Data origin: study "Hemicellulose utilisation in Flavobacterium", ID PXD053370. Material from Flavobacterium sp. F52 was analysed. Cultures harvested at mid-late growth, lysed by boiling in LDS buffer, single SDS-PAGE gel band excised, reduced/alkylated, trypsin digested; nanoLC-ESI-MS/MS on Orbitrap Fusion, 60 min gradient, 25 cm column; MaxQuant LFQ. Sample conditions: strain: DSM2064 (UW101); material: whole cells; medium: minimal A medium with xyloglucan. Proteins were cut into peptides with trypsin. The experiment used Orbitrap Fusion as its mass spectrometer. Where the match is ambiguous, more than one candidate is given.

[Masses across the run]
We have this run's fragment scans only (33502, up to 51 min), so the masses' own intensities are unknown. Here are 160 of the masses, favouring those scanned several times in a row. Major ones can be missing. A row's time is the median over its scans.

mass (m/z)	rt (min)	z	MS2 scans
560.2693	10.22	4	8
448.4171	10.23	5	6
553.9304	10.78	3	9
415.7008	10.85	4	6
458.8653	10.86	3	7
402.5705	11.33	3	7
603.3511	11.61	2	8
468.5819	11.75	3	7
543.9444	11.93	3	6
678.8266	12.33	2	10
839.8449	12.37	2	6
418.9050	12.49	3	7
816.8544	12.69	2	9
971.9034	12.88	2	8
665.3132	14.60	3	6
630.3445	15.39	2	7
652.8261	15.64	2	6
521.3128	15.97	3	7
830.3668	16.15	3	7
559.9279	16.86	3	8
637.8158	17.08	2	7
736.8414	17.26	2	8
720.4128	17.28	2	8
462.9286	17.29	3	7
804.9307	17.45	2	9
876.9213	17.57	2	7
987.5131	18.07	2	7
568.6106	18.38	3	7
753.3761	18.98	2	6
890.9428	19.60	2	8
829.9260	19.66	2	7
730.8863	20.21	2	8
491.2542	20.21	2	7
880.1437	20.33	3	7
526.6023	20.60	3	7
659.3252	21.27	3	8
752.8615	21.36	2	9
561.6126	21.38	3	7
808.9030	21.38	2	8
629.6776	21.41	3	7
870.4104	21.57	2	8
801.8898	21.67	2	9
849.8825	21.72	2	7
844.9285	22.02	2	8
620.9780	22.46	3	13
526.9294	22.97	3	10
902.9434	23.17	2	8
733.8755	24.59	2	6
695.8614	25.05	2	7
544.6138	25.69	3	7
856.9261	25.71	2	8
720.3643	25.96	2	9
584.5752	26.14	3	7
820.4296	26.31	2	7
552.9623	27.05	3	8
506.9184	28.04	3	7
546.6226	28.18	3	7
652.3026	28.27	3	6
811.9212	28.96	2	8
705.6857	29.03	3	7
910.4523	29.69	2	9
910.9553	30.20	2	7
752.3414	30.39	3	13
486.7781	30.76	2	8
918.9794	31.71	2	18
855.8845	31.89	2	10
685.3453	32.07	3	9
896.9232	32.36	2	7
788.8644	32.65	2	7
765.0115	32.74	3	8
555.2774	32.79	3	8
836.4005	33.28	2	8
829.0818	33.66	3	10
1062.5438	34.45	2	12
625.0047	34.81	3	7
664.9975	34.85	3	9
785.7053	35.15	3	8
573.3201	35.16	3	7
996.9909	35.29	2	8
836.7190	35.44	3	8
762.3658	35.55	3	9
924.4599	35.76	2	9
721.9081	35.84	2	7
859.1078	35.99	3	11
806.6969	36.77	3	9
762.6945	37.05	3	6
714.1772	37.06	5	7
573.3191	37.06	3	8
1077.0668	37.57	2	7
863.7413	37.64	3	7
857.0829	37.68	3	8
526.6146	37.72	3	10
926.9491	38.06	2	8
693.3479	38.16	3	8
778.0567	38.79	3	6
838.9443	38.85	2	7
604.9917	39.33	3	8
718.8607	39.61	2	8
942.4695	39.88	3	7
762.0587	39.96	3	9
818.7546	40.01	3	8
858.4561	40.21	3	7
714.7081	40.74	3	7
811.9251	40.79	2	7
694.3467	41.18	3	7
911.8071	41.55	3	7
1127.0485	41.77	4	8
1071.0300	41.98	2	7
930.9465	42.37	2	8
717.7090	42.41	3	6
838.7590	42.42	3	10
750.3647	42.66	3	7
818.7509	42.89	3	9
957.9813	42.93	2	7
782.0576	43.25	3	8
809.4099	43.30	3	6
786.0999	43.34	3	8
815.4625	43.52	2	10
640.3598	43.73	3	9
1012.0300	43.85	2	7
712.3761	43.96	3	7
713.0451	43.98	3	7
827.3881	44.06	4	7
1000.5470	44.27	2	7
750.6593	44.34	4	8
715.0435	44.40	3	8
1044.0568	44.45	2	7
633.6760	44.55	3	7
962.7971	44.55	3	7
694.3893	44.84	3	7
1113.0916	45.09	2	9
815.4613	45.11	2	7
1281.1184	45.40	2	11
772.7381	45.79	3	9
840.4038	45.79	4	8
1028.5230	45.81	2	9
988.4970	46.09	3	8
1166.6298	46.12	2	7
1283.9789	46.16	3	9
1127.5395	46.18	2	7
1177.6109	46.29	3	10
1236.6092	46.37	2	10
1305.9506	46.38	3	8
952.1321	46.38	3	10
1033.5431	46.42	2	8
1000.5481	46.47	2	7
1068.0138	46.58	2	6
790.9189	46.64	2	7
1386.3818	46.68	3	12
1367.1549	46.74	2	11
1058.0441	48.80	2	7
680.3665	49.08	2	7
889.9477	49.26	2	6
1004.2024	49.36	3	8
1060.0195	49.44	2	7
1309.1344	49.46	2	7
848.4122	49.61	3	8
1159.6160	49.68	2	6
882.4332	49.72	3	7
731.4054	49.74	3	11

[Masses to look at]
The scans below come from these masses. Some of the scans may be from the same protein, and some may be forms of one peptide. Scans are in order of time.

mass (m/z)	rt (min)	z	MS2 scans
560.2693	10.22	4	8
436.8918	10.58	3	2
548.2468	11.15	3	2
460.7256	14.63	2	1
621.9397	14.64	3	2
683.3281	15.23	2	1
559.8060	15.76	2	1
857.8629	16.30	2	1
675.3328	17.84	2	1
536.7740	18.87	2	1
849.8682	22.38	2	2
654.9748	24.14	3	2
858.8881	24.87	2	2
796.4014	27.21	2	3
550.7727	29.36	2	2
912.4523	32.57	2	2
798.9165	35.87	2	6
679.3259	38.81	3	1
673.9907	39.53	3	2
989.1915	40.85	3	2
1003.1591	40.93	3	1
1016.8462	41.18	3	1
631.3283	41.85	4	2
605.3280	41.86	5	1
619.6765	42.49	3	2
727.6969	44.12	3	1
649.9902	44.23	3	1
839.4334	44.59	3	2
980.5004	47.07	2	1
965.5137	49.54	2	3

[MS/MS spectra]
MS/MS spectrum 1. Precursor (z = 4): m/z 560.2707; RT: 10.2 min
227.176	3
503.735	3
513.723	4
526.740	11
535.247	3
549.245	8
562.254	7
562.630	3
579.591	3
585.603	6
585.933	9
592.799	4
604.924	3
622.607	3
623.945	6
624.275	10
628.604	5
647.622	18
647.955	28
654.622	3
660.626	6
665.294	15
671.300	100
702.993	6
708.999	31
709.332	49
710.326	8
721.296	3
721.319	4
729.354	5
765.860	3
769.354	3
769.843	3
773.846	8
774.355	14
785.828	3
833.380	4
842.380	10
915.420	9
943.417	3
Peptide call: ILAADAHGAHGTAHGESAEASHK
Posterior probability: 99%
Annotation: 227.176 -> b2, 526.740 -> y10^2, 562.254 -> y11^2, 585.603 -> y18^3, 585.933 -> y18^3 13C, 623.945 -> y19^3, 624.275 -> y19^3 13C, 647.622 -> y20^3, 647.955 -> y20^3 13C, 671.300 -> y21^3, 708.999 -> y22^3, 709.332 -> y22^3 13C, 729.354 -> y7, 773.846 -> y16^2, 833.380 -> y17-18^2, 842.380 -> y17^2, 915.420 -> y9

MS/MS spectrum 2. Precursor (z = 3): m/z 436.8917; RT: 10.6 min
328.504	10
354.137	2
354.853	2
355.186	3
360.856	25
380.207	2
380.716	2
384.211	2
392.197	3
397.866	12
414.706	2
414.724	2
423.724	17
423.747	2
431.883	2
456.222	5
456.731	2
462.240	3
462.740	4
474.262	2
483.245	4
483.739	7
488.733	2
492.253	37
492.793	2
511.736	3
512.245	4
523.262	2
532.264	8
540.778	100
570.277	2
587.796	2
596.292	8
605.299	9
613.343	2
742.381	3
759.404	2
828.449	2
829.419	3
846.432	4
Peptide call: VEPHSEGLRER
Posterior probability: 99%
Annotation: 328.504 -> y8^3, 354.137 -> internal HSE, 360.856 -> y9^3, 380.207 -> y6^2, 423.724 -> y7^2, 483.245 -> y8-18^2, 483.739 -> y8-17^2, 492.253 -> y8^2, 532.264 -> y9-17^2, 540.778 -> y9^2, 596.292 -> y10-18^2, 605.299 -> y10^2, 613.343 -> y5-17, 742.381 -> y6-17, 759.404 -> y6, 829.419 -> y7-17, 846.432 -> y7

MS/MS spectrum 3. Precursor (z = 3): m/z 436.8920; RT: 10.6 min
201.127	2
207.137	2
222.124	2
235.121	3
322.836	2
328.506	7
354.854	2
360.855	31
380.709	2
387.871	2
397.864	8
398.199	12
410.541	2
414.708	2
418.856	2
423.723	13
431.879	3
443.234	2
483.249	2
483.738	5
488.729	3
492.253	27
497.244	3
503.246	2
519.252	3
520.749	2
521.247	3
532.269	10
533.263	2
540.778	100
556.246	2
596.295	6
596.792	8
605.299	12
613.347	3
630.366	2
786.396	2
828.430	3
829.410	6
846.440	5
The same precursor as scan 2 and at about the same time. Shared peaks include scan 2's y7, y7^2, y8^2, y8^3, y9^2, y9^3 and y10^2.
Peptide call: VEPHSEGLRER
Posterior probability: 99%
Annotation: 222.124 -> y3-17^2, 328.506 -> y8^3, 360.855 -> y9^3, 423.723 -> y7^2, 443.234 -> y3-17, 483.249 -> y8-18^2, 483.738 -> y8-17^2, 492.253 -> y8^2, 532.269 -> y9-17^2, 540.778 -> y9^2, 596.295 -> y10-18^2, 596.792 -> y10-17^2, 605.299 -> y10^2, 630.366 -> y5, 828.430 -> y7-18, 829.410 -> y7-17, 846.440 -> y7

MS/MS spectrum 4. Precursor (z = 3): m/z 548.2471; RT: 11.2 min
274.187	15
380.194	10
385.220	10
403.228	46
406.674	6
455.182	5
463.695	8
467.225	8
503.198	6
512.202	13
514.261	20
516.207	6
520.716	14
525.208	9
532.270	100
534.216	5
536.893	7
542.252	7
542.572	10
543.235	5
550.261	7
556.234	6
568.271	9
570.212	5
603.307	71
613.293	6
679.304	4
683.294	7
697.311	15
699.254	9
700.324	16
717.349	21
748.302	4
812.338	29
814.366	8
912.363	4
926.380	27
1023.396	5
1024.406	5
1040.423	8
Peptide call: IEHSTEDNNAEEVR
Posterior probability: 99%
Annotation: 274.187 -> y2, 380.194 -> b3, 385.220 -> y3-18, 403.228 -> y3, 406.674 -> b7^2, 455.182 -> b8-17^2, 463.695 -> b8^2, 467.225 -> b4, 512.202 -> b9-17^2, 514.261 -> y4-18, 520.716 -> b9^2, 532.270 -> y4, 542.572 -> parent-17^3, 550.261 -> b5-18, 556.234 -> b10^2, 568.271 -> b5, 603.307 -> y5, 679.304 -> b6-18, 697.311 -> b6, 700.324 -> y6-17, 717.349 -> y6, 812.338 -> b7, 814.366 -> y7-17, 926.380 -> b8, 1023.396 -> b9-17, 1024.406 -> b9-17 13C, 1040.423 -> b9

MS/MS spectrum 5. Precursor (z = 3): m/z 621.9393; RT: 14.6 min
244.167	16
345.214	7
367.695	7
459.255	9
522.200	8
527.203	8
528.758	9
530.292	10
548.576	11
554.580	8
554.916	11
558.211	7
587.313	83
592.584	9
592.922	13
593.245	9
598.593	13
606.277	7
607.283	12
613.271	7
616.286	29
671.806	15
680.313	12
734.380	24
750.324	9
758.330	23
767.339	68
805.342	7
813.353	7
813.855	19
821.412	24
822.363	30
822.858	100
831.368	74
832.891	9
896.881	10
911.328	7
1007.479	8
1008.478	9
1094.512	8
Peptide call: unknown

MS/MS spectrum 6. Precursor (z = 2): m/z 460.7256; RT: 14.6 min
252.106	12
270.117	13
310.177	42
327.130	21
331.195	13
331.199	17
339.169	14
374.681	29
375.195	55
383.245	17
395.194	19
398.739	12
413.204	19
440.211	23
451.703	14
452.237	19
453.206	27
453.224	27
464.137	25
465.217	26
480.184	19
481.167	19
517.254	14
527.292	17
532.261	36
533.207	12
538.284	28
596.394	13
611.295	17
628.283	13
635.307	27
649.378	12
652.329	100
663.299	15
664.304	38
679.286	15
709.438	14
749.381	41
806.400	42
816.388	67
Peptide call: NGPNDIYK
Posterior probability: 99%
Annotation: 310.177 -> y2, 327.130 -> internal PND, 375.195 -> y6^2, 395.194 -> y7-17^2, 440.211 -> internal PNDI, 480.184 -> b5-18, 481.167 -> b5-17, 538.284 -> y4, 635.307 -> y5-17, 652.329 -> y5, 749.381 -> y6, 806.400 -> y7

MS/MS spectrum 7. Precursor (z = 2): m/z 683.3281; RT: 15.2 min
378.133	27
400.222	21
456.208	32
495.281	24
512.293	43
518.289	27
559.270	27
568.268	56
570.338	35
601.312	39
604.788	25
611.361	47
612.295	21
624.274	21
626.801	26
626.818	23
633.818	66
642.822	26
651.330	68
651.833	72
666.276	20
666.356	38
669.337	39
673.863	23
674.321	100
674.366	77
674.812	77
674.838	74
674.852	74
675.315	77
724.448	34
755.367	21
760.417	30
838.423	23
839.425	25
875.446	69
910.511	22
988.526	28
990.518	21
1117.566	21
Peptide call: M[Oxidation]TEIDIEKENK
Posterior probability: 99%
Annotation: 378.133 -> b3, 518.289 -> y4, 651.330 -> parent-64^2, 651.833 -> parent-64^2 13C, 674.321 -> parent-18^2, 674.812 -> parent-17^2, 675.315 -> parent-17^2 13C, 760.417 -> y6, 875.446 -> y7, 988.526 -> y8, 1117.566 -> y9

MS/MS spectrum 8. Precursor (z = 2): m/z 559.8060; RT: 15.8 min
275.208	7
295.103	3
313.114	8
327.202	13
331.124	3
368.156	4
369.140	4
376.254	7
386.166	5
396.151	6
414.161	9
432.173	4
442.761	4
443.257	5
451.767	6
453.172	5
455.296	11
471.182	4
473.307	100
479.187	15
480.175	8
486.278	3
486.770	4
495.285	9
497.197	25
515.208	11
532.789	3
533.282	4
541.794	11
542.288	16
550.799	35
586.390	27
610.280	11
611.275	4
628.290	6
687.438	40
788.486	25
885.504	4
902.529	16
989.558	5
Peptide call: ESNTTIPTKK
Posterior probability: 99%
Annotation: 275.208 -> y2, 313.114 -> b3-18, 327.202 -> internal PTK, 331.124 -> b3, 376.254 -> y3, 414.161 -> b4-18, 432.173 -> b4, 442.761 -> y8-18^2, 443.257 -> y8-17^2, 451.767 -> y8^2, 455.296 -> y4-18, 473.307 -> y4, 486.278 -> y9-18^2, 486.770 -> y9-17^2, 495.285 -> y9^2, 515.208 -> b5-18, 550.799 -> parent-18^2, 586.390 -> y5, 628.290 -> b6-18, 687.438 -> y6, 788.486 -> y7, 885.504 -> y8-17, 902.529 -> y8, 989.558 -> y9

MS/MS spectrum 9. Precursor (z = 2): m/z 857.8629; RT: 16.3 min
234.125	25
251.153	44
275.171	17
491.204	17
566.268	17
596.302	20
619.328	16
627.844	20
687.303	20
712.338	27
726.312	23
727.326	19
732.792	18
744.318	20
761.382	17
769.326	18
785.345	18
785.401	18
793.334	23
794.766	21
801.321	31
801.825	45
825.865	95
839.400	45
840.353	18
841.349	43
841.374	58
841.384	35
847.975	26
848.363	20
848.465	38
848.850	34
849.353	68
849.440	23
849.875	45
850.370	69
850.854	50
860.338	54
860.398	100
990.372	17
Peptide call: LHNMQTMDSM[Oxidation]AEYK
Posterior probability: 75%
Alternative assignments: LHNM[Oxidation]QTMDSMAEYK (10%); LHNMQTM[Oxidation]DSMAEYK (5%)
Annotation (top candidate): 251.153 -> b2, 726.312 -> y6-18, 732.792 -> y12^2, 744.318 -> y6, 769.326 -> y13-64^2, 801.321 -> y13^2, 801.825 -> y13^2 13C, 825.865 -> parent-64^2, 841.349 -> y7-18, 848.850 -> parent-18^2, 849.353 -> parent-17^2, 990.372 -> y8

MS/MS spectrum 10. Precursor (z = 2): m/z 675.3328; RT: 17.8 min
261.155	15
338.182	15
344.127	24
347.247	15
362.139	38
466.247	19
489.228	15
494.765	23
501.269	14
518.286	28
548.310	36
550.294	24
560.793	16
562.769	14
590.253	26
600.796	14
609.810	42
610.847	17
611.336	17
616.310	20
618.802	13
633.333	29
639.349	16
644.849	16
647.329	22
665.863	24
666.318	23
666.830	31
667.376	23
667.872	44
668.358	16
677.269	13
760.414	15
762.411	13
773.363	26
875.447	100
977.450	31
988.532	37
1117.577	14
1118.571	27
Against scan 7, the neutral mass is about 15.99 Da lighter. Recurring here: that scan's y4, y6, y7, y8 and y9. Moved by the same mass: scan 7's b3 to 362.139.
Peptide call: MTEIDIEKENK
Posterior probability: 99%
Annotation: 261.155 -> y2, 344.127 -> b3-18, 362.139 -> b3, 494.765 -> y8^2, 501.269 -> y4-17, 518.286 -> y4, 550.294 -> y9-18^2, 590.253 -> b5, 609.810 -> y10^2, 647.329 -> y5, 666.318 -> parent-18^2, 666.830 -> parent-17^2, 760.414 -> y6, 875.447 -> y7, 988.532 -> y8, 1117.577 -> y9

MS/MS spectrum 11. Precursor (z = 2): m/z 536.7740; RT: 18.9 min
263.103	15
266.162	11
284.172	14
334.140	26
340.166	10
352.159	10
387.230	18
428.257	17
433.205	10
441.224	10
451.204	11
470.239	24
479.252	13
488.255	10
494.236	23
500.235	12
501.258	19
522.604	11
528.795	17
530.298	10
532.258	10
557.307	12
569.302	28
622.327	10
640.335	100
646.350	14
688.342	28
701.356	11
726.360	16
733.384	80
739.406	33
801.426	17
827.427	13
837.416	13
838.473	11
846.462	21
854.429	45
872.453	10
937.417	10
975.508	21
Peptide call: AFDVAVDAHK
Posterior probability: 99%
Annotation: 263.103 -> internal FD, 266.162 -> y2-18, 284.172 -> y2, 334.140 -> b3, 433.205 -> b4, 470.239 -> y4, 501.258 -> y9^2, 569.302 -> y5, 622.327 -> y6-18, 640.335 -> y6, 739.406 -> y7, 837.416 -> y8-17, 854.429 -> y8

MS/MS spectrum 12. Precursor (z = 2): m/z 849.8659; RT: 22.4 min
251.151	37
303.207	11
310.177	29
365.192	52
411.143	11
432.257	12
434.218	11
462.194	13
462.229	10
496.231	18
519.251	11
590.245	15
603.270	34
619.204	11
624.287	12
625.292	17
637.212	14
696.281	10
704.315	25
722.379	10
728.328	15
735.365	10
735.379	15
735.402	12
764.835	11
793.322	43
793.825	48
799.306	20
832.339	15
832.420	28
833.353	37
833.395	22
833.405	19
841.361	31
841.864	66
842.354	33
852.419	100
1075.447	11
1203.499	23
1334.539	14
Peptide call: LHNMQTMDSMAEYK
Posterior probability: 99%
Annotation: 251.151 -> b2, 310.177 -> y2, 365.192 -> b3, 496.231 -> b4, 624.287 -> b5, 728.328 -> y6, 793.322 -> y13^2, 793.825 -> y13^2 13C, 841.361 -> parent-17^2, 1075.447 -> y9, 1203.499 -> y10, 1334.539 -> y11

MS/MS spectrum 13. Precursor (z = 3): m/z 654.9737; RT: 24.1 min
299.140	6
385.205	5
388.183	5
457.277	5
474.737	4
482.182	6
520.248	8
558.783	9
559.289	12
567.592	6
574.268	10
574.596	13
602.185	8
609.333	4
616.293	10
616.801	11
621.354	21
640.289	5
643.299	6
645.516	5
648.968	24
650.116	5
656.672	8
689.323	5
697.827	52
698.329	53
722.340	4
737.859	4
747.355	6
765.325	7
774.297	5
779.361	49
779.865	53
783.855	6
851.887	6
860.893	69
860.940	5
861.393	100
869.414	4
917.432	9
Peptide call: EIYYYDHDDKPYLTK
Posterior probability: 99%
Annotation: 388.183 -> b3-18, 558.783 -> y9^2, 559.289 -> y9^2 13C, 616.293 -> y10^2, 621.354 -> y5, 648.968 -> parent-18^3, 689.323 -> y11-17^2, 697.827 -> y11^2, 698.329 -> y11^2 13C, 779.361 -> y12^2, 779.865 -> y12^2 13C, 851.887 -> y13-18^2, 860.893 -> y13^2, 861.393 -> y13^2 13C, 917.432 -> y14^2

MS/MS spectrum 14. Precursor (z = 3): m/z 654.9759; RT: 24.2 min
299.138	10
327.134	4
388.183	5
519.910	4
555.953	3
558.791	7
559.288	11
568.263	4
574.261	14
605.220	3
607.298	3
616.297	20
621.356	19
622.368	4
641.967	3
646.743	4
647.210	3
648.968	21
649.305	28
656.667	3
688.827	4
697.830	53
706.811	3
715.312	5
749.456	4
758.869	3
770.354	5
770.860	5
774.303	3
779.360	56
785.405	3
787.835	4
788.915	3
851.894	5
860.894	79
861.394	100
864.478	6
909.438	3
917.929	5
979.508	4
Same precursor as scan 13 and at about the same time. Shared peaks include scan 13's y5, y9^2, y10^2, y11^2, y12^2 and y13^2.
Peptide call: EIYYYDHDDKPYLTK
Posterior probability: 99%
Annotation: 299.138 -> internal YY-28, 327.134 -> internal YY, 388.183 -> b3-18, 519.910 -> y12^3, 558.791 -> y9^2, 574.261 -> y13^3, 605.220 -> internal YYYD, 607.298 -> y10-18^2, 616.297 -> y10^2, 621.356 -> y5, 648.968 -> parent-18^3, 649.305 -> parent-17^3, 688.827 -> y11-18^2, 697.830 -> y11^2, 749.456 -> y6, 770.354 -> y12-18^2, 770.860 -> y12-17^2, 779.360 -> y12^2, 851.894 -> y13-18^2, 860.894 -> y13^2, 861.394 -> y13^2 13C, 864.478 -> y7, 979.508 -> y8

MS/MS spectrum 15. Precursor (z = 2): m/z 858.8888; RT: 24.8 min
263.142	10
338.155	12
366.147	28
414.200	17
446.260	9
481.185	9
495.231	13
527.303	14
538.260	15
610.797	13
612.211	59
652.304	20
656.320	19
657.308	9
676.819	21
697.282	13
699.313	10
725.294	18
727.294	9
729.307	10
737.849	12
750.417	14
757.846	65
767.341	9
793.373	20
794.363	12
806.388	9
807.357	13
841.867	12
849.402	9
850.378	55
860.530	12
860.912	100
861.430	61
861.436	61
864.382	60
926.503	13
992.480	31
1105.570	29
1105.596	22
Peptide call: MAYMDIKPDNYNNK
Posterior probability: 99%
Annotation: 338.155 -> a3, 366.147 -> b3, 538.260 -> y4, 610.797 -> y10^2, 612.211 -> b5, 652.304 -> y5, 725.294 -> b6, 757.846 -> y12^2, 767.341 -> y6, 793.373 -> y13^2, 850.378 -> parent-17^2, 864.382 -> y7, 992.480 -> y8, 1105.570 -> y9

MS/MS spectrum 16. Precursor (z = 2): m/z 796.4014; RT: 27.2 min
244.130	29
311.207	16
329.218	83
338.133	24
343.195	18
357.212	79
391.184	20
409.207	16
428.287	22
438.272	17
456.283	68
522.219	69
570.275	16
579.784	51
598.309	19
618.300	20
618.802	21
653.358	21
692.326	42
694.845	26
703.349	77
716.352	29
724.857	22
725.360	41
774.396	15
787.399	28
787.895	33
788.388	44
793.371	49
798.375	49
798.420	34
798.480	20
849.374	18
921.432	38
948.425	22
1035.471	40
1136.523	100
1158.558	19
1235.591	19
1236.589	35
Peptide call: SVGIVTNQTGIMEDK
Posterior probability: 99%
Annotation: 244.130 -> b3, 329.218 -> a4, 357.212 -> b4, 391.184 -> y3, 428.287 -> a5, 438.272 -> b5-18, 456.283 -> b5, 522.219 -> y4, 618.300 -> y11^2, 618.802 -> y11^2 13C, 653.358 -> b7-18, 692.326 -> y6, 694.845 -> y13-17^2, 703.349 -> y13^2, 787.399 -> parent-18^2, 787.895 -> parent-17^2, 793.371 -> y7, 921.432 -> y8, 1035.471 -> y9, 1136.523 -> y10, 1235.591 -> y11

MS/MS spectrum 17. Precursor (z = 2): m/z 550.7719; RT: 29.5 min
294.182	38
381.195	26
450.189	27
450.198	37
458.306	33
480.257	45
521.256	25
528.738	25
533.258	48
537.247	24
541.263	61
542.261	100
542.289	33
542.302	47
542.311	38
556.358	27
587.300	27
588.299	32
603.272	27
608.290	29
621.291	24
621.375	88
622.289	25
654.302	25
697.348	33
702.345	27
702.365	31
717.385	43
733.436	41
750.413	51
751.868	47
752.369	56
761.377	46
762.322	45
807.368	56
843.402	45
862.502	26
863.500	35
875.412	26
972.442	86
Peptide call: KEDTFWFK
Posterior probability: 98%
Annotation: 294.182 -> y2, 480.257 -> y3, 542.261 -> parent-17^2, 603.272 -> b5-18, 621.291 -> b5, 807.368 -> b6, 843.402 -> y6, 972.442 -> y7

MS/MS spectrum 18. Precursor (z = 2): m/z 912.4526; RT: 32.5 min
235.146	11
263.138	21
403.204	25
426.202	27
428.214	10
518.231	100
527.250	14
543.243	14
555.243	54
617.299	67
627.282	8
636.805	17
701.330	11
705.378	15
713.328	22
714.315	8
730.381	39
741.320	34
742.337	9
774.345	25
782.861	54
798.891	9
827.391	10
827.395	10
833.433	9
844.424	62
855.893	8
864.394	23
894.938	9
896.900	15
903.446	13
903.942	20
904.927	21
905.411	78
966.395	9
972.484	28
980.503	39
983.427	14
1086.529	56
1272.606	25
Peptide call: LNEADSTIFQTESQLK
Posterior probability: 90%
Annotation: 428.214 -> b4, 543.243 -> b5, 705.378 -> y6, 798.891 -> y14^2, 833.433 -> y7, 903.446 -> parent-18^2, 903.942 -> parent-17^2, 980.503 -> y8

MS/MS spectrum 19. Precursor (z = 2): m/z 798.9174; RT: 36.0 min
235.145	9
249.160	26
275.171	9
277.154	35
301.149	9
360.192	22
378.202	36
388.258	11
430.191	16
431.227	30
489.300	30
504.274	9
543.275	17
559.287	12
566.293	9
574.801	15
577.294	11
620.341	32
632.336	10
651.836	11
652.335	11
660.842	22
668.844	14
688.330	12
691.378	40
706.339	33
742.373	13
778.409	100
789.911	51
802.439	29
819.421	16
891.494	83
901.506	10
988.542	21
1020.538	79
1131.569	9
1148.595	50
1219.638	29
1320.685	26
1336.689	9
Peptide call: LYTAQELSAMTLQK
Posterior probability: 99%
Annotation: 249.160 -> a2, 275.171 -> y2, 277.154 -> b2, 301.149 -> internal TAQ, 360.192 -> b3-18, 378.202 -> b3, 388.258 -> y3, 430.191 -> internal TAQE, 431.227 -> b4-18, 489.300 -> y4, 559.287 -> b5-18, 566.293 -> y10-17^2, 574.801 -> y10^2, 577.294 -> b5, 620.341 -> y5, 651.836 -> y12-18^2, 652.335 -> y12-17^2, 660.842 -> y12^2, 688.330 -> b6-18, 691.378 -> y6, 706.339 -> b6, 742.373 -> y13^2, 778.409 -> y7, 789.911 -> parent-18^2, 819.421 -> b7, 891.494 -> y8, 1020.538 -> y9, 1131.569 -> y10-17, 1148.595 -> y10, 1219.638 -> y11, 1320.685 -> y12
Probable co-eluting peptide: YVGSGFSVGLQGSVNK [z=2] - 504.274 -> y5, 632.336 -> y6, 802.439 -> y8, 901.506 -> y9, 988.542 -> y10, 1336.689 -> y14

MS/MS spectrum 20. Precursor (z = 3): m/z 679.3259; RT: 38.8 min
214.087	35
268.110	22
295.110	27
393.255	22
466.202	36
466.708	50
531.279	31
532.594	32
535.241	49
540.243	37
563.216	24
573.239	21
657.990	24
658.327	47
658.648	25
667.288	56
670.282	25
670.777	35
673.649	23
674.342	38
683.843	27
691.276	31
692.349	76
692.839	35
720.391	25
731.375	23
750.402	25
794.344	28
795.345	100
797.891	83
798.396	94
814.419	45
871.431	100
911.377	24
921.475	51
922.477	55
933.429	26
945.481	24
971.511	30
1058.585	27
Peptide call: FM[Oxidation]FPNPNDIYLHDTPAK
Posterior probability: 90%
Annotation: 295.110 -> b2, 531.279 -> y5, 657.990 -> parent-64^3, 658.327 -> parent-64^3 13C, 673.649 -> parent-17^3, 683.843 -> y12-17^2, 692.349 -> y12^2, 797.891 -> y14^2, 798.396 -> y14^2 13C, 871.431 -> y15^2

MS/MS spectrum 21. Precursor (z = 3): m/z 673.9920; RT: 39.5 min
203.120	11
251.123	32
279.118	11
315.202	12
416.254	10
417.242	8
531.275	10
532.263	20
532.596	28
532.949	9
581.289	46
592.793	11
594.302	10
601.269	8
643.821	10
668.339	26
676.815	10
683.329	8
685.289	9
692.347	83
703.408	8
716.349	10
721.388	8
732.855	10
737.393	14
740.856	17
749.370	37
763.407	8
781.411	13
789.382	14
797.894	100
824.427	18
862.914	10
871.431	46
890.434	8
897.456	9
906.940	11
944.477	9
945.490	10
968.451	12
Against scan 20, this peptide measures about 16.00 Da lighter. The peaks in common include that scan's y5, y12^2, y14^2 and y15^2.
Peptide call: FMFPNPNDIYLHDTPAK
Posterior probability: 99%
Annotation: 251.123 -> a2, 279.118 -> b2, 315.202 -> y3, 416.254 -> y4, 531.275 -> y5, 532.263 -> y14^3, 532.596 -> y14^3 13C, 581.289 -> y15^3, 643.821 -> y11^2, 668.339 -> y6, 692.347 -> y12^2, 740.856 -> y13-17^2, 749.370 -> y13^2, 763.407 -> y7-18, 781.411 -> y7, 789.382 -> y14-17^2, 797.894 -> y14^2, 862.914 -> y15-17^2, 871.431 -> y15^2, 944.477 -> y8

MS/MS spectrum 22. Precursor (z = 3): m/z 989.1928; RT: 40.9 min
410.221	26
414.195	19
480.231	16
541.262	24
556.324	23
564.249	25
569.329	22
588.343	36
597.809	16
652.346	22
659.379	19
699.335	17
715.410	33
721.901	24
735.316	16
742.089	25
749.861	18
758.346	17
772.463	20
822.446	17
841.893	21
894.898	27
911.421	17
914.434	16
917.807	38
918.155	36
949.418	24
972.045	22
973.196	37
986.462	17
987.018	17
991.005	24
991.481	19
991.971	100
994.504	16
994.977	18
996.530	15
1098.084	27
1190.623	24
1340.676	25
Peptide call: TLPYIALVTKPGVTMADLGIPDDGDHKK
Posterior probability: 90%
Annotation: 541.262 -> y10^2, 588.343 -> b5, 597.809 -> y11^2, 659.379 -> b6, 699.335 -> y6, 772.463 -> b7, 911.421 -> y8

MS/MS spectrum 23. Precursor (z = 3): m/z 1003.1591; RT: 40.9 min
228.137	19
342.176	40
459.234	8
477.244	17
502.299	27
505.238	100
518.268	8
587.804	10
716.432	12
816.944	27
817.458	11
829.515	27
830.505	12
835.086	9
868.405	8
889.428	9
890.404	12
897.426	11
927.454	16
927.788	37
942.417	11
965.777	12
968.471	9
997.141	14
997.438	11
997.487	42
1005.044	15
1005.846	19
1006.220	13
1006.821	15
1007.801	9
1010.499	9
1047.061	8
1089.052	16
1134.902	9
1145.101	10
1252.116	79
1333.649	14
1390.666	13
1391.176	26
Peptide call: NINYPNDSEDNVKEFADNVITIGAINK
Posterior probability: 90%
Annotation: 228.137 -> b2, 342.176 -> b3, 477.244 -> a4, 502.299 -> y5, 505.238 -> b4, 716.432 -> y7, 816.944 -> y15^2, 829.515 -> y8, 890.404 -> b15^2, 927.454 -> y25^3, 927.788 -> y25^3 13C, 997.141 -> parent-18^3, 997.487 -> parent-17^3, 1089.052 -> y20^2, 1252.116 -> y23^2, 1333.649 -> y24^2, 1390.666 -> y25^2, 1391.176 -> y25^2 13C

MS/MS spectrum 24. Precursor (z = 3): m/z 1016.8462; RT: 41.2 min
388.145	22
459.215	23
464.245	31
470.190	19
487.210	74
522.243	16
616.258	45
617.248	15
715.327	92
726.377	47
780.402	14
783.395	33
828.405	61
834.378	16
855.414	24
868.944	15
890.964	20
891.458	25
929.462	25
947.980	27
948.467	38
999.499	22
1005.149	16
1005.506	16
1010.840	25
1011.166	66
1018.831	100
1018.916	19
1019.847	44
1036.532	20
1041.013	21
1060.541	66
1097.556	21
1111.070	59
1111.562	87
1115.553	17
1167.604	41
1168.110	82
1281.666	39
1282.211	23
Peptide call: SGDQVEVITSPNQKPTVNWLEYVTTSR
Posterior probability: 99%
Annotation: 388.145 -> b4, 459.215 -> a5, 464.245 -> y4, 470.190 -> b5-17, 487.210 -> b5, 616.258 -> b6, 715.327 -> b7, 726.377 -> y6, 783.395 -> y13^2, 828.405 -> b8, 855.414 -> y7, 890.964 -> b17^2, 891.458 -> b17^2 13C, 929.462 -> b9, 947.980 -> b18^2, 1010.840 -> parent-18^3, 1011.166 -> parent-17^3, 1041.013 -> b19^2, 1060.541 -> y18^2, 1097.556 -> b20^2, 1111.070 -> y19^2, 1111.562 -> y19^2 13C, 1167.604 -> y20^2, 1168.110 -> y20^2 13C, 1281.666 -> y22^2

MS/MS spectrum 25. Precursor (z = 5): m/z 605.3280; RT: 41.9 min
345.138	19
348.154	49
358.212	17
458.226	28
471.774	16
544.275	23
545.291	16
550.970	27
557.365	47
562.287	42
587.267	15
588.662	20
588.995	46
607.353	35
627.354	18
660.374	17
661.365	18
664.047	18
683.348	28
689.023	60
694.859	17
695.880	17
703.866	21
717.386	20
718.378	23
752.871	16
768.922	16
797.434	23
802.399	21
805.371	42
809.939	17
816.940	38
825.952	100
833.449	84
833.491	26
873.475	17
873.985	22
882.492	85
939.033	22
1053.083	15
Peptide call: FAELTQDIDLIIGGHTHTFLDKPTIVK
Posterior probability: 90%
Annotation: 345.138 -> internal TQD, 348.154 -> b3, 458.226 -> internal LTQD, 544.275 -> b5-18, 550.970 -> y15^3, 557.365 -> y5, 562.287 -> b5, 588.662 -> y16^3, 664.047 -> y18^3, 768.922 -> y13^2, 797.434 -> y14^2, 805.371 -> b7, 816.940 -> y15-18^2, 825.952 -> y15^2, 873.475 -> y16-18^2, 873.985 -> y16-17^2, 882.492 -> y16^2, 939.033 -> y17^2, 1053.083 -> y19^2

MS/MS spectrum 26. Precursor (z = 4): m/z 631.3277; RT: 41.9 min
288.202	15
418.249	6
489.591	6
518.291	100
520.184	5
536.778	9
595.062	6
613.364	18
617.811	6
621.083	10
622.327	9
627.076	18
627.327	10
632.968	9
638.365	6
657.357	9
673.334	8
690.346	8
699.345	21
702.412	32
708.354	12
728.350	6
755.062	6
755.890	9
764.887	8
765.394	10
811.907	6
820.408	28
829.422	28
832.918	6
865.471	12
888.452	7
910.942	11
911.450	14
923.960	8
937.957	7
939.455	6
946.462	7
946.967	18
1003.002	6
Peptide call: ELGDKLTDDQKTAIEYALTELR
Posterior probability: 90%
Annotation: 288.202 -> y2, 518.291 -> y4, 613.364 -> y5-18, 627.076 -> parent-17^4, 627.327 -> parent-17^4 13C, 699.345 -> b13-18^2, 702.412 -> y6, 708.354 -> b13^2, 755.890 -> b14-18^2, 764.887 -> b14^2, 765.394 -> b14^2 13C, 820.408 -> b15-18^2, 829.422 -> b15^2, 865.471 -> y7, 910.942 -> b16^2, 911.450 -> b16^2 13C, 937.957 -> b17-17^2, 946.462 -> b17^2, 1003.002 -> b18^2

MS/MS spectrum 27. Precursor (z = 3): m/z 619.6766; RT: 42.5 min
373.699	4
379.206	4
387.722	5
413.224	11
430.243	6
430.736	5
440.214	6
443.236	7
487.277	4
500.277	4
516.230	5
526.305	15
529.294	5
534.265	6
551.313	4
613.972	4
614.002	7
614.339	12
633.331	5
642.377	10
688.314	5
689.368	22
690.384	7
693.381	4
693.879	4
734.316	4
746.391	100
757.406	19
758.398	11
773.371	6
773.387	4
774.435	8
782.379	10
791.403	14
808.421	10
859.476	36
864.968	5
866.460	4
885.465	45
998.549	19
Peptide call: KLTEGIDQLLGYLTHR
Posterior probability: 99%
Annotation: 373.699 -> y6^2, 379.206 -> b7^2, 413.224 -> y3, 430.243 -> y7^2, 443.236 -> b8^2, 526.305 -> y4, 529.294 -> b5, 614.002 -> parent-17^3, 614.339 -> parent-17^3 13C, 642.377 -> b6, 689.368 -> y5, 693.381 -> y12^2, 693.879 -> y12^2 13C, 746.391 -> y6, 757.406 -> b7, 808.421 -> y14^2, 859.476 -> y7, 864.968 -> y15^2, 885.465 -> b8, 998.549 -> b9

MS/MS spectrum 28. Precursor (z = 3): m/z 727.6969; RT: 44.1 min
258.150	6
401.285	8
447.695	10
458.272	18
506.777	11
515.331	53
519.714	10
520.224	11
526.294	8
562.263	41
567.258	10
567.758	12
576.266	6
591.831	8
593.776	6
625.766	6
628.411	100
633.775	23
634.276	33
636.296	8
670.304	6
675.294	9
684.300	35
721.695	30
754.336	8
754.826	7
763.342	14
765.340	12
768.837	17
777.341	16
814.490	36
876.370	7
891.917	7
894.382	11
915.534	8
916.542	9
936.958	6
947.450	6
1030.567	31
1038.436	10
Peptide call: YKN[Deamidated]GATEESGLDTWLNLLR
Posterior probability: 90%
Annotation: 401.285 -> y3, 447.695 -> b8^2, 458.272 -> y7^2, 506.777 -> y8-18^2, 515.331 -> y4, 519.714 -> b10^2, 567.258 -> b11-18^2, 567.758 -> b11-18^2 13C, 576.266 -> b11^2, 591.831 -> y10-18^2, 628.411 -> y5, 633.775 -> b12^2, 634.276 -> b12^2 13C, 636.296 -> b6, 675.294 -> b13-18^2, 684.300 -> b13^2, 721.695 -> parent-18^3, 765.340 -> b7, 777.341 -> b14^2, 814.490 -> y6, 876.370 -> b8-18, 894.382 -> b8, 915.534 -> y7, 916.542 -> y7 13C, 936.958 -> y17-17^2, 947.450 -> b17^2, 1030.567 -> y8, 1038.436 -> b10

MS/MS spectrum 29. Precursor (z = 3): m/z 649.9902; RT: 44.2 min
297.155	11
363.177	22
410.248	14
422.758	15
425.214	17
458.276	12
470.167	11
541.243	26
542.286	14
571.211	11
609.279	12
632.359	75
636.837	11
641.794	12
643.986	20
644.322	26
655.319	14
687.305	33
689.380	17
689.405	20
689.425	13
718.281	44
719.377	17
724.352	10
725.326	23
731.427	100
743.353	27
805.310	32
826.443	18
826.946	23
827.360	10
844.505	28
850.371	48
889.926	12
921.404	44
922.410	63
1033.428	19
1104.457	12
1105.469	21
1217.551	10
Peptide call: unassigned

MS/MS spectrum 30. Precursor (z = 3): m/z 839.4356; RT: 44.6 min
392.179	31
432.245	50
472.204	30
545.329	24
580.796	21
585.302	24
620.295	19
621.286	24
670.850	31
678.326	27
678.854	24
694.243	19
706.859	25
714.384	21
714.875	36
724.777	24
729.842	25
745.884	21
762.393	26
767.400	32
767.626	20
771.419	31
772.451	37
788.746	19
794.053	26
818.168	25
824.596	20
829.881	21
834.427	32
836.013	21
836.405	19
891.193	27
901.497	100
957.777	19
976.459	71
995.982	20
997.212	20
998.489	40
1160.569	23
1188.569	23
Peptide call: IDYIDGADILANNNIEQVILN[Deamidated]GK
Posterior probability: 70%
Alternative assignments: something else (30%)
Annotation: 392.179 -> b3, 432.245 -> y4, 545.329 -> y5, 620.295 -> b5, 678.854 -> y12^2, 714.384 -> y13^2, 762.393 -> y14-17^2, 772.451 -> y7, 901.497 -> y8, 976.459 -> b9, 1160.569 -> b11

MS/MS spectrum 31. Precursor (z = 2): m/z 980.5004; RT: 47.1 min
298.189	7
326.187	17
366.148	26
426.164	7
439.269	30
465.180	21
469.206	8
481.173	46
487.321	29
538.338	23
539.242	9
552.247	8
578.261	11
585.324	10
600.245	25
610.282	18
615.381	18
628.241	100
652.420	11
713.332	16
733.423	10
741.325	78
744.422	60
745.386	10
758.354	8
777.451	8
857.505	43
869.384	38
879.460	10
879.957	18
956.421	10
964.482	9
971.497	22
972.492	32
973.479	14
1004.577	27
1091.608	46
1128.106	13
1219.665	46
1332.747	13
Peptide call: MAYDFIQSFIEQNIIK
Posterior probability: 99%
Annotation: 366.148 -> b3, 426.164 -> internal YDF, 481.173 -> b4, 487.321 -> y4, 600.245 -> a5, 615.381 -> y5, 628.241 -> b5, 713.332 -> a6, 741.325 -> b6, 744.422 -> y6, 857.505 -> y7, 869.384 -> b7, 879.460 -> y14^2, 879.957 -> y14^2 13C, 956.421 -> b8, 971.497 -> parent-18^2, 1004.577 -> y8, 1091.608 -> y9, 1219.665 -> y10, 1332.747 -> y11

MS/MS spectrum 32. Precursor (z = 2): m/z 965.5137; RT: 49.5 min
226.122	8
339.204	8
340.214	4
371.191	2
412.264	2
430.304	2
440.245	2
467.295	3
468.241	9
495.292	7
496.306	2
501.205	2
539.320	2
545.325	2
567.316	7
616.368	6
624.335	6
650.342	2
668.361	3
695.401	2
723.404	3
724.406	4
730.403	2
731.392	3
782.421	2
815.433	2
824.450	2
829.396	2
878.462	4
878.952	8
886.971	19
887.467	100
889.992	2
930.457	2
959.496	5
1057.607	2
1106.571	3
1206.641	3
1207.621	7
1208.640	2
Peptide call: GVPQIEVTFDIDAN[Deamidated]GIIK
Posterior probability: 98%
Annotation: 339.204 -> internal PQI, 371.191 -> internal QIE, 430.304 -> y4, 467.295 -> a5, 495.292 -> b5, 545.325 -> y5, 567.316 -> internal PQIEV, 616.368 -> y6, 624.335 -> b6, 668.361 -> internal PQIEVT, 723.404 -> b7, 731.392 -> y7, 824.450 -> b8, 878.462 -> y16-18^2, 878.952 -> y16-17^2, 887.467 -> y16^2, 959.496 -> y9, 1106.571 -> y10, 1207.621 -> y11

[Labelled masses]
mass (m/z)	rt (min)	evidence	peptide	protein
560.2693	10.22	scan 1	ILAADAHGAHGTAHGESAEASHK	-
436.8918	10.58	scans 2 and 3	VEPHSEGLRER	-
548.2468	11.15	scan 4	IEHSTEDNNAEEVR	-
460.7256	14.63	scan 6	NGPNDIYK	-
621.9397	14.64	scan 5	no label	-
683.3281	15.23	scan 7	M[Oxidation]TEIDIEKENK	relA
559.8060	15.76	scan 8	ESNTTIPTKK	dnaK
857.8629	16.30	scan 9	LHNMQTMDSM[Oxidation]AEYK (site uncertain)	relA
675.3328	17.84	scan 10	MTEIDIEKENK	relA
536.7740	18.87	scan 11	AFDVAVDAHK	relA
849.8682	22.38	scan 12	LHNMQTMDSMAEYK	relA
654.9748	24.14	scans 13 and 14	EIYYYDHDDKPYLTK	-
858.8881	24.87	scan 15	MAYMDIKPDNYNNK	-
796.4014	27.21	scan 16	SVGIVTNQTGIMEDK	-
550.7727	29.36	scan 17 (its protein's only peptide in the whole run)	KEDTFWFK	VTT domain-containing protein (A0A444W3K5) (rests on one peptide)
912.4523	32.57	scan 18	LNEADSTIFQTESQLK	dnaK
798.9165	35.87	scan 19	LYTAQELSAMTLQK	dnaK
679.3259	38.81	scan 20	FM[Oxidation]FPNPNDIYLHDTPAK	-
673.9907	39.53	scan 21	FMFPNPNDIYLHDTPAK	-
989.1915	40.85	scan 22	TLPYIALVTKPGVTMADLGIPDDGDHKK	-
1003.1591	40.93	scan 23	NINYPNDSEDNVKEFADNVITIGAINK	-
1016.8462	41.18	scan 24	SGDQVEVITSPNQKPTVNWLEYVTTSR	relA
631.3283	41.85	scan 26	ELGDKLTDDQKTAIEYALTELR	a variant or close relative of dnaK
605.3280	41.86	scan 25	FAELTQDIDLIIGGHTHTFLDKPTIVK	-
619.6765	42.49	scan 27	KLTEGIDQLLGYLTHR	-
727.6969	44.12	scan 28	YKN[Deamidated]GATEESGLDTWLNLLR	relA
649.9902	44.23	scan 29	no label	-
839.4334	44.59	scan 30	IDYIDGADILANNNIEQVILN[Deamidated]GK (uncertain)	-
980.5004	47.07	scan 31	MAYDFIQSFIEQNIIK	-
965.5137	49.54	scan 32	GVPQIEVTFDIDAN[Deamidated]GIIK	dnaK

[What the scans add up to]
- Scans 7, 9, 10, 11, 12, 24 and 28: 5 peptides of GTP pyrophosphokinase (relA, A0AAC9CXN3, Flavobacterium anhuiense). These scans cover residues 1-11, 39-48, 155-168, 360-378 and 455-481 of its 739 residues.
- Scans 8, 18, 19, 26 and 32: 5 peptides of Chaperone protein DnaK (dnaK, A0A444VTZ9, Flavobacterium anhuiense) or of its close relatives.